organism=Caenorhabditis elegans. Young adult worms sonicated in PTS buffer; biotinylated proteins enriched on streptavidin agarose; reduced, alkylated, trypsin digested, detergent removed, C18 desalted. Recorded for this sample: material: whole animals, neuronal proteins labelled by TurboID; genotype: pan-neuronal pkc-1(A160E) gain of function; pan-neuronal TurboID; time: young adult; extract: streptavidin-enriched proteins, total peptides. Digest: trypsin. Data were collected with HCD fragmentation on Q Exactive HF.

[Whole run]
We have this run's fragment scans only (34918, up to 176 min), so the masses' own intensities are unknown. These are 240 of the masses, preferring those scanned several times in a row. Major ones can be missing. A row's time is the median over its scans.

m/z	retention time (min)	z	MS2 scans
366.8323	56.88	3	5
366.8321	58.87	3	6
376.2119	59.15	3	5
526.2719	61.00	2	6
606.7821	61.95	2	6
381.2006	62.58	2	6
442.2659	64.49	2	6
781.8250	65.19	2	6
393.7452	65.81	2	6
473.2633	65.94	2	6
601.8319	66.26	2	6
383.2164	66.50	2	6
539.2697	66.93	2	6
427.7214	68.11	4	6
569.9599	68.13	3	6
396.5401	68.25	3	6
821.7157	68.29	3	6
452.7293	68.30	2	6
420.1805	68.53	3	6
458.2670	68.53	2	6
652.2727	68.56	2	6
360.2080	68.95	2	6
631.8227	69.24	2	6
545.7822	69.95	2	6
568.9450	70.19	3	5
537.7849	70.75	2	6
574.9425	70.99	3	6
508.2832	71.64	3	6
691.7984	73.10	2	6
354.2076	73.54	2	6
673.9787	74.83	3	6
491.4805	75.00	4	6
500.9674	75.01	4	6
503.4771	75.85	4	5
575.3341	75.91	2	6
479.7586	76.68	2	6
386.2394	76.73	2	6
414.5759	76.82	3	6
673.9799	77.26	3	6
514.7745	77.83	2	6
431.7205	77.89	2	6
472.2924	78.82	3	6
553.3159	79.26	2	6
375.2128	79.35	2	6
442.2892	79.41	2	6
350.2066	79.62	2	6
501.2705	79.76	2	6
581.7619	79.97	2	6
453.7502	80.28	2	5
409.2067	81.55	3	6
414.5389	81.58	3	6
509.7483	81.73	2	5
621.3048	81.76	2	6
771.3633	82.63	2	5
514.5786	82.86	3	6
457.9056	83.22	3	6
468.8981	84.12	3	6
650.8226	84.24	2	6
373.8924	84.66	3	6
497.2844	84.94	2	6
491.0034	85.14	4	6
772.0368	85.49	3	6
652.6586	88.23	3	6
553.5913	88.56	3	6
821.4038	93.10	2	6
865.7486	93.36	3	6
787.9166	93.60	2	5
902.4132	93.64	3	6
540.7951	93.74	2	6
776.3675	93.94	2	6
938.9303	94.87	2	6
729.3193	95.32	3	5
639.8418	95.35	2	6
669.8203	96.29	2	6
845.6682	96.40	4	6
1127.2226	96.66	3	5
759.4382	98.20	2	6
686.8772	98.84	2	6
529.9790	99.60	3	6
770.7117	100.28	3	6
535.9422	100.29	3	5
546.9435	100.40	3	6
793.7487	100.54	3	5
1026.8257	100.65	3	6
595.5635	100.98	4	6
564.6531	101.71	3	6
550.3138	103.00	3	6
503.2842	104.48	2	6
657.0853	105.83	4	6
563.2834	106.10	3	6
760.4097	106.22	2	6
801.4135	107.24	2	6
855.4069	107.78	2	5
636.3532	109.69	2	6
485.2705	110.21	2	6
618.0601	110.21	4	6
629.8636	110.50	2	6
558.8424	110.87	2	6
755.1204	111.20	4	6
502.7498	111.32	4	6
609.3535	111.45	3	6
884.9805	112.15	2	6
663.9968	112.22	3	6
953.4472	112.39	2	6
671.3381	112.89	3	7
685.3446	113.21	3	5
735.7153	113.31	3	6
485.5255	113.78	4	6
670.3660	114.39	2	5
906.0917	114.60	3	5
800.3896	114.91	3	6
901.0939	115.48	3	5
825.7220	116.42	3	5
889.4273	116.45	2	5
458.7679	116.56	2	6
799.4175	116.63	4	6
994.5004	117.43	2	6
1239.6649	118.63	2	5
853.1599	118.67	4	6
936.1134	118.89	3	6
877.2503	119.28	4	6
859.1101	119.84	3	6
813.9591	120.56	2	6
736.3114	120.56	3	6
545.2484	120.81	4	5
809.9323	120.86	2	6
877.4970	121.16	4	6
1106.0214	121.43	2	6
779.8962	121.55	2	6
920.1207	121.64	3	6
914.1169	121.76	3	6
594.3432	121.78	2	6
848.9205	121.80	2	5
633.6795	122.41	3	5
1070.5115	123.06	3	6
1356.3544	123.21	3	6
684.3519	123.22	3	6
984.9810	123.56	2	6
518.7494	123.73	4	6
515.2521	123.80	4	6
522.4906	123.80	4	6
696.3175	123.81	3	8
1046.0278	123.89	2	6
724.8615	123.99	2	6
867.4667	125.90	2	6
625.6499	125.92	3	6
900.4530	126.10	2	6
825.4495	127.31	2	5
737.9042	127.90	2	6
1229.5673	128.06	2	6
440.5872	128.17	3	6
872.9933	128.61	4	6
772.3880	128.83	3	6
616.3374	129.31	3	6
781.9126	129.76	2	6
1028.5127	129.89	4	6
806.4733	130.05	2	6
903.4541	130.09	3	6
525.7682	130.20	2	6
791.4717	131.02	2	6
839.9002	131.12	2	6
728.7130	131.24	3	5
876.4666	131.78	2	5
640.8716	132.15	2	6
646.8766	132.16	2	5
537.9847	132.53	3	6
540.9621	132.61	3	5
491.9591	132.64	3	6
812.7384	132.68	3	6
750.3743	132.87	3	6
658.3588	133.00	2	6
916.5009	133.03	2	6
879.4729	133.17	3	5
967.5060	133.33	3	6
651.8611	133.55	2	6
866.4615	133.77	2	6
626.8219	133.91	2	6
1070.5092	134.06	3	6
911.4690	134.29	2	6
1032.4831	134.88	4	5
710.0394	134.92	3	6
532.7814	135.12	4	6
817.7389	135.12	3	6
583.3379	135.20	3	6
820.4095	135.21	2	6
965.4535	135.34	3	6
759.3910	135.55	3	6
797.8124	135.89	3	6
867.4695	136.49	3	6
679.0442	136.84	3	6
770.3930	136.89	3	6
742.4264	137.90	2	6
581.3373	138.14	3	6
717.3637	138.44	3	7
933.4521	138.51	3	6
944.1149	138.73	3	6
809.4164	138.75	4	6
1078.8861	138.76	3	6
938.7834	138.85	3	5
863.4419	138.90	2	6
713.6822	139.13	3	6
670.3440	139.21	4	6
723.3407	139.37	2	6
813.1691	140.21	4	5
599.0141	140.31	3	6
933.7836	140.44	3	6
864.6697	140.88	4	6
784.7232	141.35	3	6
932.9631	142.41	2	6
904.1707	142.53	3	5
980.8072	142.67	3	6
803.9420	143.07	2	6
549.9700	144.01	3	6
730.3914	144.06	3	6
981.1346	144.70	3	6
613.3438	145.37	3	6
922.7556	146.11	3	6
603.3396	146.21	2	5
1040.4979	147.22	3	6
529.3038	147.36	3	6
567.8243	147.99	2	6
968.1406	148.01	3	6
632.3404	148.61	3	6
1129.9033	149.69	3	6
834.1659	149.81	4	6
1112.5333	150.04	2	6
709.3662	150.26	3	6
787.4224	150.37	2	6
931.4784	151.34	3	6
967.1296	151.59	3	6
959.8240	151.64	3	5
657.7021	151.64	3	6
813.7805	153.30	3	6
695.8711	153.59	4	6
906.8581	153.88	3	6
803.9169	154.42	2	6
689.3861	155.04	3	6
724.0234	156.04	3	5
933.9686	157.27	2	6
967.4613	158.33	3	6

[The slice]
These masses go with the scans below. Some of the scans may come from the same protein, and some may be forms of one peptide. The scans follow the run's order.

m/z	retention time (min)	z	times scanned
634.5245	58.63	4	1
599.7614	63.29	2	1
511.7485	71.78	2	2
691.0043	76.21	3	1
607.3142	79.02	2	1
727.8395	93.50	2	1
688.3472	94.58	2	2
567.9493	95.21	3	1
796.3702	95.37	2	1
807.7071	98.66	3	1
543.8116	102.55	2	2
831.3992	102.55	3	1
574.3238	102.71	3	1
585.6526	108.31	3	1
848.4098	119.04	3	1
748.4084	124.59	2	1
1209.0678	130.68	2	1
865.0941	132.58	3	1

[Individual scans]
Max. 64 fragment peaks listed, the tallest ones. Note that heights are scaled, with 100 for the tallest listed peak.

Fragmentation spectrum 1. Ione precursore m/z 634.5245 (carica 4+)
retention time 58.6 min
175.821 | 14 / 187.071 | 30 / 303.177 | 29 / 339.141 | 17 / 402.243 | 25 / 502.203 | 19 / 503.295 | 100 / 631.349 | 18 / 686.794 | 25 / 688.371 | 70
Fragment matches: 303.177 (y(2) +QR); 402.243 (y(3) +V); 503.295 (y(4) +T); 631.349 (y(5) +Q); 688.371 (y(6) +G); 339.141 (b(4)); 502.203 (b(5) +Y); 686.794 (b(12)^2); 187.071 (EG internal)
Matches:
1. GSGHYNKNPC(cam)QEC(cam)EGEGQTVQR | 90%

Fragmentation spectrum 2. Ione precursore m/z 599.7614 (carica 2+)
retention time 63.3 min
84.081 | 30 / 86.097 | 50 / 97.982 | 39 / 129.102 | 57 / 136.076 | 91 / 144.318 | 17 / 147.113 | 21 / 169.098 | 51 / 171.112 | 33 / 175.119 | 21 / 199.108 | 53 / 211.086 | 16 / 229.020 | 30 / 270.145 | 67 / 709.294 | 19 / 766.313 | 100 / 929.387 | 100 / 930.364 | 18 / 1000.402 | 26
Fragment matches: 175.119 (y(1) +R); 709.294 (y(6)); 766.313 (y(7) +G); 929.387 (y(8) +Y); 1000.402 (y(9) +A); 199.108 (b(2) +TP); 270.145 (b(3) +A); 171.112 (a(2)); 169.098 (PA internal); 136.076 (Y immonium)
Matches:
1. TPAYGSMDNSR | 99%

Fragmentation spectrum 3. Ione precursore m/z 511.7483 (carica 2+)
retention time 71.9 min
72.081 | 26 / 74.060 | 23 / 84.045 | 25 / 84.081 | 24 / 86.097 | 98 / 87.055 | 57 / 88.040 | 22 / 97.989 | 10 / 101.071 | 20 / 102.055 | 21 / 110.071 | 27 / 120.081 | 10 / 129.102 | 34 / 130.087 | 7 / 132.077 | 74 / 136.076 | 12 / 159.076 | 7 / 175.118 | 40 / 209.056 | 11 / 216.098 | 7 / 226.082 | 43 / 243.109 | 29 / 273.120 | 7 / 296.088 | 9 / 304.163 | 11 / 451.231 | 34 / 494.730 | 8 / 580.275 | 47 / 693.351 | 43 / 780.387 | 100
Fragment matches: 175.118 (y(1) +R); 304.163 (y(2) +E); 451.231 (y(3) +F); 580.275 (y(4) +E); 693.351 (y(5) +I); 780.387 (y(6) +S); 243.109 (b(2) +NQ); 226.082 (b(2)-17); 87.055 (a(1)); 216.098 (QS internal); 84.045 (E-18 immonium); 86.097 (L/I immonium); 101.071 (Q immonium); 102.055 (E immonium); 120.081 (F immonium)
Matches:
1. NQSIEFER | 99%

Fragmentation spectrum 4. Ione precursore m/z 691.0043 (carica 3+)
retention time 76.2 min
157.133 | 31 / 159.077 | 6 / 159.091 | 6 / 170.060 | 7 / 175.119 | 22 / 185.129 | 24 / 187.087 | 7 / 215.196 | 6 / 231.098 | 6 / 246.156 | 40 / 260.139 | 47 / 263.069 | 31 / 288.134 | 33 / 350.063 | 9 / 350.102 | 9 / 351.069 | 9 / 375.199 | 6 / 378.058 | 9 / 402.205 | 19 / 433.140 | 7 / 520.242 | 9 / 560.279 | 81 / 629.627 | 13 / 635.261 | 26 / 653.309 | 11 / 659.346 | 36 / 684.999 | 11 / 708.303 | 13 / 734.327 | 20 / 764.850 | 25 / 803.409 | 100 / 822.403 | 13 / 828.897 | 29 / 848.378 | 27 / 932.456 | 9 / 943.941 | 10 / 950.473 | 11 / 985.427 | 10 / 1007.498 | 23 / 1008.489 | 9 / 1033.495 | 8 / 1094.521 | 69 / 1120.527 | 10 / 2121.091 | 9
Fragment matches: 175.119 (y(1) +R); 520.242 (y(4) +ESE); 635.261 (y(5) +D); 734.327 (y(6) +V); 848.378 (y(7) +N); 985.427 (y(8) +H); 708.303 (y(12)^2); 764.850 (y(13)^2 +L); 828.897 (y(14)^2 +K); 943.941 (y(16)^2 +TE); 629.627 (y(16)^3); 653.309 (y(17)^3 +A); 185.129 (b(2) +IA); 157.133 (a(2)); 684.999 (parent-18^3)
Matches:
1. IATEKLEEATHNVDESER | 99%

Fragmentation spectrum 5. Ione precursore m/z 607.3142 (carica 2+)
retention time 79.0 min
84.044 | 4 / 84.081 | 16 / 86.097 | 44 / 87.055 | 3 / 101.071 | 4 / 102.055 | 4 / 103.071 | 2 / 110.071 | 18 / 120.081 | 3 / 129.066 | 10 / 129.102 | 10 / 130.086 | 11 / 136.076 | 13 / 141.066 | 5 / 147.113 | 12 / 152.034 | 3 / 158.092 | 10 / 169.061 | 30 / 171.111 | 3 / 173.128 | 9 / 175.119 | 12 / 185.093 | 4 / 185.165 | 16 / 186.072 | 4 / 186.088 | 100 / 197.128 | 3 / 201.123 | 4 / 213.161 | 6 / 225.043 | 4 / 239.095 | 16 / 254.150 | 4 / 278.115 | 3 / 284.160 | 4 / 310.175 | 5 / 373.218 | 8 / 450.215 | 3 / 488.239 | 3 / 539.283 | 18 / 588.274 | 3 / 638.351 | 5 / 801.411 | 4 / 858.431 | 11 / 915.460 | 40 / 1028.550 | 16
Fragment matches: 147.113 (y(1) +K); 310.175 (y(2) +Y); 539.283 (y(4) +TQ); 638.351 (y(5) +V); 801.411 (y(6) +Y); 858.431 (y(7) +G); 915.460 (y(8) +G); 1028.550 (y(9) +I); 186.088 (b(2) +GQ); 129.102 (y(1)-18); 130.086 (y(1)-17); 169.061 (b(2)-17); 158.092 (a(2)); 171.111 (IG internal); 173.128 (VT-28 internal); 201.123 (VT internal); 278.115 (GGY internal); 84.044 (Q-17 immonium); 84.081 (K-17 immonium); 86.097 (L/I immonium); 101.071 (Q immonium); 136.076 (Y immonium)
Matches:
1. GQIGGYVTQYK | 99%

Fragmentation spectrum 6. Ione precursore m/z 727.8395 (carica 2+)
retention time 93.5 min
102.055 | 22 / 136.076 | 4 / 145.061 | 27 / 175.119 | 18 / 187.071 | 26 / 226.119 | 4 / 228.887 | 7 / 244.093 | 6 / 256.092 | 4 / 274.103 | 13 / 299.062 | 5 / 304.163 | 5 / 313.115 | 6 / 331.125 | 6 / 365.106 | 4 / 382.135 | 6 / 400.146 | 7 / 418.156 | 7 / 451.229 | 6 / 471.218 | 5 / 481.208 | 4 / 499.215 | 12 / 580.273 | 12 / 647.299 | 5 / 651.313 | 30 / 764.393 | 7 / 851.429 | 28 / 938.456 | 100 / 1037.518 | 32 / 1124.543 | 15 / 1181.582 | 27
Fragment matches: 175.119 (y(1) +R); 304.163 (y(2) +E); 451.229 (y(3) +F); 580.273 (y(4) +E); 651.313 (y(5) +A); 764.393 (y(6) +L); 851.429 (y(7) +S); 938.456 (y(8) +S); 1037.518 (y(9) +V); 1181.582 (y(11) +GS); 145.061 (b(2) +SG); 274.103 (b(3) +E); 331.125 (b(4) +G); 418.156 (b(5) +S); 647.299 (y(12)-17^2); 256.092 (b(3)-18); 313.115 (b(4)-18); 400.146 (b(5)-18); 499.215 (b(6)-18); 187.071 (GE internal); 244.093 (GEG internal); 102.055 (E immonium)
Matches:
1. SGEGSVSSLAEFER | 99%

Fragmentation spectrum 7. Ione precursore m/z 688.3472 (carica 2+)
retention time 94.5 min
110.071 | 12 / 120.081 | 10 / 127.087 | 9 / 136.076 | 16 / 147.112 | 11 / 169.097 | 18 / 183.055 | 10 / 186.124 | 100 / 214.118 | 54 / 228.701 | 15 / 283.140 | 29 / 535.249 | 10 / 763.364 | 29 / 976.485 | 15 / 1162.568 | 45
Fragment matches: 147.112 (y(1) +K); 535.249 (y(4) +DC(cam)L); 763.364 (y(6) +VE); 976.485 (y(8) +NV); 1162.568 (y(10) +SV); 214.118 (b(2) +NV); 283.140 (b(3)-18); 186.124 (a(2))
Matches:
1. NVSVNVVEDC(cam)LK | 90%

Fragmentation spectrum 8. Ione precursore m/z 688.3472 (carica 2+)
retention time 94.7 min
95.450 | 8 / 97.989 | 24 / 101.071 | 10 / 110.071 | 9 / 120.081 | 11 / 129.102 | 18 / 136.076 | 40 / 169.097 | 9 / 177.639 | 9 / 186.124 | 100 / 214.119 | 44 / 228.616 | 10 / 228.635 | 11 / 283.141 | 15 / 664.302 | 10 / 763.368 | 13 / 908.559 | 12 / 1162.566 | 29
The same precursor as scan 7 and at about the same time. Recurring here: scan 7's b(2), y(6) and y(10).
Fragment matches: 664.302 (y(5)); 763.368 (y(6) +V); 1162.566 (y(10)); 214.119 (b(2) +NV); 129.102 (y(1)-18); 283.141 (b(3)-18); 186.124 (a(2))
Matches:
1. NVSVNVVEDC(cam)LK | 90%

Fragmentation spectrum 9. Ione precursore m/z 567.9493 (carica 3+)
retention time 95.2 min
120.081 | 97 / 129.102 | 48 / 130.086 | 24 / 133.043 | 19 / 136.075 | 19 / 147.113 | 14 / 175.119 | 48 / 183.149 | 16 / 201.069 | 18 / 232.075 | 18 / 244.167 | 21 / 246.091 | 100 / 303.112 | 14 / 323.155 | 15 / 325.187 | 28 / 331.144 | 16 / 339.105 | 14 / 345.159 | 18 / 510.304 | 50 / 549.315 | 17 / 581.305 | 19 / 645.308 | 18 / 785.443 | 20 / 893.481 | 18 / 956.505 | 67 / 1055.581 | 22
Fragment matches: 175.119 (y(1) +R); 549.315 (y(4) +QVF); 785.443 (y(6) +HV); 956.505 (y(8) +GN); 1055.581 (y(9) +V); 246.091 (b(2) +MN); 345.159 (b(3) +V); 232.075 (AC(cam) internal); 303.112 (AC(cam)A internal); 331.144 (VAC(cam) internal); 120.081 (F immonium); 133.043 (C(cam) immonium)
Matches:
1. MNVAC(cam)AVGNHVQVFR | 99%

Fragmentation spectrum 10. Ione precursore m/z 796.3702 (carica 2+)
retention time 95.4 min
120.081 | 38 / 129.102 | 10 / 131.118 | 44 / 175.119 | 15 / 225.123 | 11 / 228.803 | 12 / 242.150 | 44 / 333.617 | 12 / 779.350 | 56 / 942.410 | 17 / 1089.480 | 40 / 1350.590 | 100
Fragment matches: 175.119 (y(1) +R); 779.350 (y(6)); 942.410 (y(7) +Y); 1089.480 (y(8) +F); 1350.590 (y(11) +GGF); 242.150 (b(2) +LQ); 225.123 (b(2)-17); 120.081 (F immonium)
Matches:
1. LQGGFFYQTTC(cam)NR | 90%

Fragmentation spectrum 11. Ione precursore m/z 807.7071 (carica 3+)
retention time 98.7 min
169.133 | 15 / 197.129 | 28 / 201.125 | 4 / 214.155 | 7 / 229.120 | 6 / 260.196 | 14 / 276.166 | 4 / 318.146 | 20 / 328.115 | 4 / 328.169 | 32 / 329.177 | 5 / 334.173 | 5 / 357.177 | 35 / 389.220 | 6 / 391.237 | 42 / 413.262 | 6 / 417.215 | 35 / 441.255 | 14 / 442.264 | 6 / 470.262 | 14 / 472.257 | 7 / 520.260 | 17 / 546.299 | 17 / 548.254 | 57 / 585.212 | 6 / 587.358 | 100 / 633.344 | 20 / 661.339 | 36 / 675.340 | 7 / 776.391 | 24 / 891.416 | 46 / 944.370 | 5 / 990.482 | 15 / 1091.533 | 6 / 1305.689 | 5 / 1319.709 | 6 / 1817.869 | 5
Fragment matches: 276.166 (y(2) +TR); 546.299 (y(5) +GNV); 675.340 (y(6) +E); 776.391 (y(7) +T); 891.416 (y(8) +D); 990.482 (y(9) +V); 1091.533 (y(10) +T); 229.120 (b(2) +LD); 357.177 (b(3) +Q); 470.262 (b(4) +L); 201.125 (a(2)); 442.264 (a(4)); 328.115 (PDD internal); 585.212 (PDDEQ internal)
Matches:
1. LDQLPDDEQFETVDTEGNVTR | 99%

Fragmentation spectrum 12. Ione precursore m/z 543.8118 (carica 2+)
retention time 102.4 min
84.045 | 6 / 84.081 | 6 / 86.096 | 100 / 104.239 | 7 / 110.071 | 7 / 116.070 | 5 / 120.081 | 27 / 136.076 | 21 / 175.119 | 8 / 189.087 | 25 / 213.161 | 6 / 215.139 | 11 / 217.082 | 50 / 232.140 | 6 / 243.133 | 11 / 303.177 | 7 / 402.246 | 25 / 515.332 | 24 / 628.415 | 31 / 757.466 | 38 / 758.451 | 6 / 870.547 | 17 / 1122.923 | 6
Fragment matches: 175.119 (y(1) +R); 232.140 (y(2) +G); 303.177 (y(3) +A); 402.246 (y(4) +V); 515.332 (y(5) +L); 628.415 (y(6) +L); 870.547 (y(8) +IE); 217.082 (b(2) +SE); 189.087 (a(2)); 213.161 (LV internal); 215.139 (EI-28 internal); 243.133 (EI internal); 84.045 (E-18 immonium); 86.096 (L/I immonium)
Matches:
1. SEIELLVAGR | 99%

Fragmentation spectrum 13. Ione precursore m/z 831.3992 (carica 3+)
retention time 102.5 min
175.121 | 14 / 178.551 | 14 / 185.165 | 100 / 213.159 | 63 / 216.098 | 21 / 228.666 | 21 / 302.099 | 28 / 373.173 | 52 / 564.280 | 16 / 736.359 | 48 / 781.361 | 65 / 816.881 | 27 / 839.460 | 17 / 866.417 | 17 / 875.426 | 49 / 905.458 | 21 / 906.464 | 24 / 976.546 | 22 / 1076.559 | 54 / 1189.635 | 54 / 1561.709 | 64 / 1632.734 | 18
Fragment matches: 175.121 (y(1) +R); 839.460 (y(7)); 1561.709 (y(13)); 781.361 (y(13)^2); 1632.734 (y(14) +A); 816.881 (y(14)^2); 866.417 (y(15)^2 +V); 213.159 (b(2) +LV); 185.165 (a(2)); 216.098 (NT internal)
Matches:
1. LVENTGFVAPDEEDHSLTYSIR | 90%

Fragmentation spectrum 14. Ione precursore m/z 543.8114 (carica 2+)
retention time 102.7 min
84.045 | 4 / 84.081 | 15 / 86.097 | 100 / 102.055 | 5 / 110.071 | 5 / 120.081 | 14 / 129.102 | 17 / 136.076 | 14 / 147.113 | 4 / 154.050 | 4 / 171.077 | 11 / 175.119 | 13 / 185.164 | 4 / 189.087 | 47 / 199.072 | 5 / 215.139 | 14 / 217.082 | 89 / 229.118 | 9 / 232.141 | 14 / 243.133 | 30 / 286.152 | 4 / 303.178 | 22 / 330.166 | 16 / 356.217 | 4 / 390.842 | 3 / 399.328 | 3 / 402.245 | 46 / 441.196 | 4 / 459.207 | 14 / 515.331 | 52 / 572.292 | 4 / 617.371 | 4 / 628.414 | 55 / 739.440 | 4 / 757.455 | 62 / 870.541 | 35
The same precursor as scan 12 and at about the same time. Recurring here: that scan's b(2), y(1), y(2), y(3), y(4), y(5), y(6) and y(8).
Fragment matches: 175.119 (y(1) +R); 232.141 (y(2) +G); 303.178 (y(3) +A); 402.245 (y(4) +V); 515.331 (y(5) +L); 628.414 (y(6) +L); 757.455 (y(7) +E); 870.541 (y(8) +I); 217.082 (b(2) +SE); 330.166 (b(3) +I); 459.207 (b(4) +E); 572.292 (b(5) +L); 286.152 (y(3)-17); 739.440 (y(7)-18); 199.072 (b(2)-18); 441.196 (b(4)-18); 189.087 (a(2)); 215.139 (EI-28 internal); 243.133 (EI internal); 356.217 (IEL internal); 84.045 (E-18 immonium); 86.097 (L/I immonium); 102.055 (E immonium)
Matches:
1. SEIELLVAGR | 99%

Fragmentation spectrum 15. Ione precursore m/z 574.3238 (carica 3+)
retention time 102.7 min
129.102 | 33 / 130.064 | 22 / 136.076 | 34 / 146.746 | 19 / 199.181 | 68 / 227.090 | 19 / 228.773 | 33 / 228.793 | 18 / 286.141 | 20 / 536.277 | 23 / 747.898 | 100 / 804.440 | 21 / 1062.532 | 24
Fragment matches: 536.277 (y(4)); 1062.532 (y(9)); 747.898 (y(12)^2 +YIR); 804.440 (y(13)^2 +L); 199.181 (a(2)); 136.076 (Y immonium)
Matches:
1. ILYIRPMAVQYTPR | 90%

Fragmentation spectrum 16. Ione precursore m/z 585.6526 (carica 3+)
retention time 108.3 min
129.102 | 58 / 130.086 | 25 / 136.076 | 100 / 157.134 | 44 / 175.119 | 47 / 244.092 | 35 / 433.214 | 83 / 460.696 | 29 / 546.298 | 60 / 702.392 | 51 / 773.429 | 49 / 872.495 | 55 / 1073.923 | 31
Fragment matches: 175.119 (y(1) +R); 433.214 (y(4) +SGN); 546.298 (y(5) +L); 702.392 (y(7) +GV); 773.429 (y(8) +A); 872.495 (y(9) +V); 157.134 (a(2)); 244.092 (EN internal)
Matches:
1. AIEENNLVVAGVLSGNR | 90%

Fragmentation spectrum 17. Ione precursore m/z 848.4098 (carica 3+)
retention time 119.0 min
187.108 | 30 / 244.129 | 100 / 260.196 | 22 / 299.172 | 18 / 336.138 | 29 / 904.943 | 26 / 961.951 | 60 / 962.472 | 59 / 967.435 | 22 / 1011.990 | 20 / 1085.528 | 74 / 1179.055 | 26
Fragment matches: 260.196 (y(2) +LK); 904.943 (y(15)^2); 961.951 (y(16)^2 +N); 1179.055 (y(20)^2); 187.108 (b(2) +SV); 244.129 (b(3) +G); 336.138 (GMF internal)
Matches:
1. SVGMFVNFTDDSYRPTYTTTLK | 60%
2. something unlisted | 40%

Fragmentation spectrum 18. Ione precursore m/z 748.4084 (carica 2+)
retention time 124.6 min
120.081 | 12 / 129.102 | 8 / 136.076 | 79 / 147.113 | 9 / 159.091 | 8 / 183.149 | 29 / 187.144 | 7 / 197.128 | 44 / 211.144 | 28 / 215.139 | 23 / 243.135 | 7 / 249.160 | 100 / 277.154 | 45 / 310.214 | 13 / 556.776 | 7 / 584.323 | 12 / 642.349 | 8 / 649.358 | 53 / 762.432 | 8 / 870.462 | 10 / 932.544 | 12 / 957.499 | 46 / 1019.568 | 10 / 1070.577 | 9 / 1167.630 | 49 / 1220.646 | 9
Fragment matches: 147.113 (y(1) +K); 649.358 (y(5)); 762.432 (y(6) +L); 932.544 (y(8) +GL); 1019.568 (y(9) +S); 277.154 (b(2) +YL); 1220.646 (b(11)); 129.102 (y(1)-18); 249.160 (a(2)); 183.149 (LP-28 internal); 211.144 (LP internal); 215.139 (LE-28 internal); 243.135 (LE internal); 136.076 (Y immonium)
Matches:
1. YLEASGLLPYLEK | 99%

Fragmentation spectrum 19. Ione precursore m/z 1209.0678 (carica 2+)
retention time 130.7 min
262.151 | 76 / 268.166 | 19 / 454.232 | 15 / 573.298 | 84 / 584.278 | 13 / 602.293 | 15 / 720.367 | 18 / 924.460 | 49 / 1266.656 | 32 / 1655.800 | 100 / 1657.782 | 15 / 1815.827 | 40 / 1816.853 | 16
Fragment matches: 262.151 (y(2) +SR); 573.298 (y(5) +PVD); 720.367 (y(6) +F); 924.460 (y(8) +GF); 1266.656 (y(12)); 1655.800 (y(15) +PEY); 1815.827 (y(16) +C(cam)); 602.293 (b(6)); 268.166 (b(3)-18); 454.232 (b(5)-17); 584.278 (b(6)-18)
Matches:
1. ATIANMC(cam)PEYGATIGFFPVDSR | 90%

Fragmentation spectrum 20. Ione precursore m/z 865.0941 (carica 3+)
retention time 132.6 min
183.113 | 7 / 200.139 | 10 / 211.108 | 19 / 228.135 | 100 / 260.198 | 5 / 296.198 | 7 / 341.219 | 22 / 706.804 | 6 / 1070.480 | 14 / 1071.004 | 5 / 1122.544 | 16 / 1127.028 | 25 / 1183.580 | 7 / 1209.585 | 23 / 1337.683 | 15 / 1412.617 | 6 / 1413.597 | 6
Fragment matches: 260.198 (y(2) +LK); 1122.544 (y(9)); 1209.585 (y(10) +S); 1337.683 (y(11) +K); 1070.480 (y(18)^2); 1127.028 (y(19)^2 +L); 1183.580 (y(20)^2 +I); 228.135 (b(2) +LN); 341.219 (b(3) +I); 211.108 (b(2)-17); 200.139 (a(2))
Matches:
1. LNILNEDDDTIKSPDEIYNMLK | 90%

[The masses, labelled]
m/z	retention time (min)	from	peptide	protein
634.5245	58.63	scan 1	GSGHYNKNPC(cam)QEC(cam)EGEGQTVQR	dnj-10
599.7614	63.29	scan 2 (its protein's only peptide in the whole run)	TPAYGSMDNSR	spt-5 (rests on one peptide)
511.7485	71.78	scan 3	NQSIEFER	aco-1
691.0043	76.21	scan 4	IATEKLEEATHNVDESER	lev-11
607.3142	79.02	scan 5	GQIGGYVTQYK	ctsa-1.2
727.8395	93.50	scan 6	SGEGSVSSLAEFER	unc-44
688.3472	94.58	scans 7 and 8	NVSVNVVEDC(cam)LK	dnj-10
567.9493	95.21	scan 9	MNVAC(cam)AVGNHVQVFR	wdr-46
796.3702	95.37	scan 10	LQGGFFYQTTC(cam)NR	dnj-10
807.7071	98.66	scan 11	LDQLPDDEQFETVDTEGNVTR	unc-44
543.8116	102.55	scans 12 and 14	SEIELLVAGR	unc-44
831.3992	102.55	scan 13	LVENTGFVAPDEEDHSLTYSIR	wdr-46
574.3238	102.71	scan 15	ILYIRPMAVQYTPR	wdr-46
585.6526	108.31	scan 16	AIEENNLVVAGVLSGNR	aco-1
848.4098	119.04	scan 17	SVGMFVNFTDDSYRPTYTTTLK (uncertain)	aco-1, if the peptide is right
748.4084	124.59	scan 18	YLEASGLLPYLEK	aco-1
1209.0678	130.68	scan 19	ATIANMC(cam)PEYGATIGFFPVDSR	aco-1
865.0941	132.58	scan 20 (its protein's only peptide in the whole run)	LNILNEDDDTIKSPDEIYNMLK	Choline/carnitine acyltransferase domain-containing protein (A0A486WVT5) (rests on one peptide)

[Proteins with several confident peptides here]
- Scans 1, 7, 8 and 10: 3 peptides of DnaJ homolog dnj-10 (dnj-10, Q8TA83). These scans cover residues 182-193, 221-233 and 236-257 of its 456 residues.
- Scans 3, 16, 18 and 19: 4 peptides of Cytoplasmic aconitate hydratase (aco-1, Q23500). These scans cover residues 140-147, 293-314, 480-492 and 519-535 of its 887 residues. Scan 17 may belong here too.
- Scans 6, 11, 12 and 14: 3 peptides of AO13 ankyrin (unc-44, Q17343). These scans cover residues 6700-6709, 6713-6726 and 6960-6980 of its 6994 residues.
- Scans 9, 13 and 15: 3 peptides of WD repeat-containing protein 46 (wdr-46, Q19873). These scans cover residues 124-145, 385-399 and 508-521 of its 580 residues.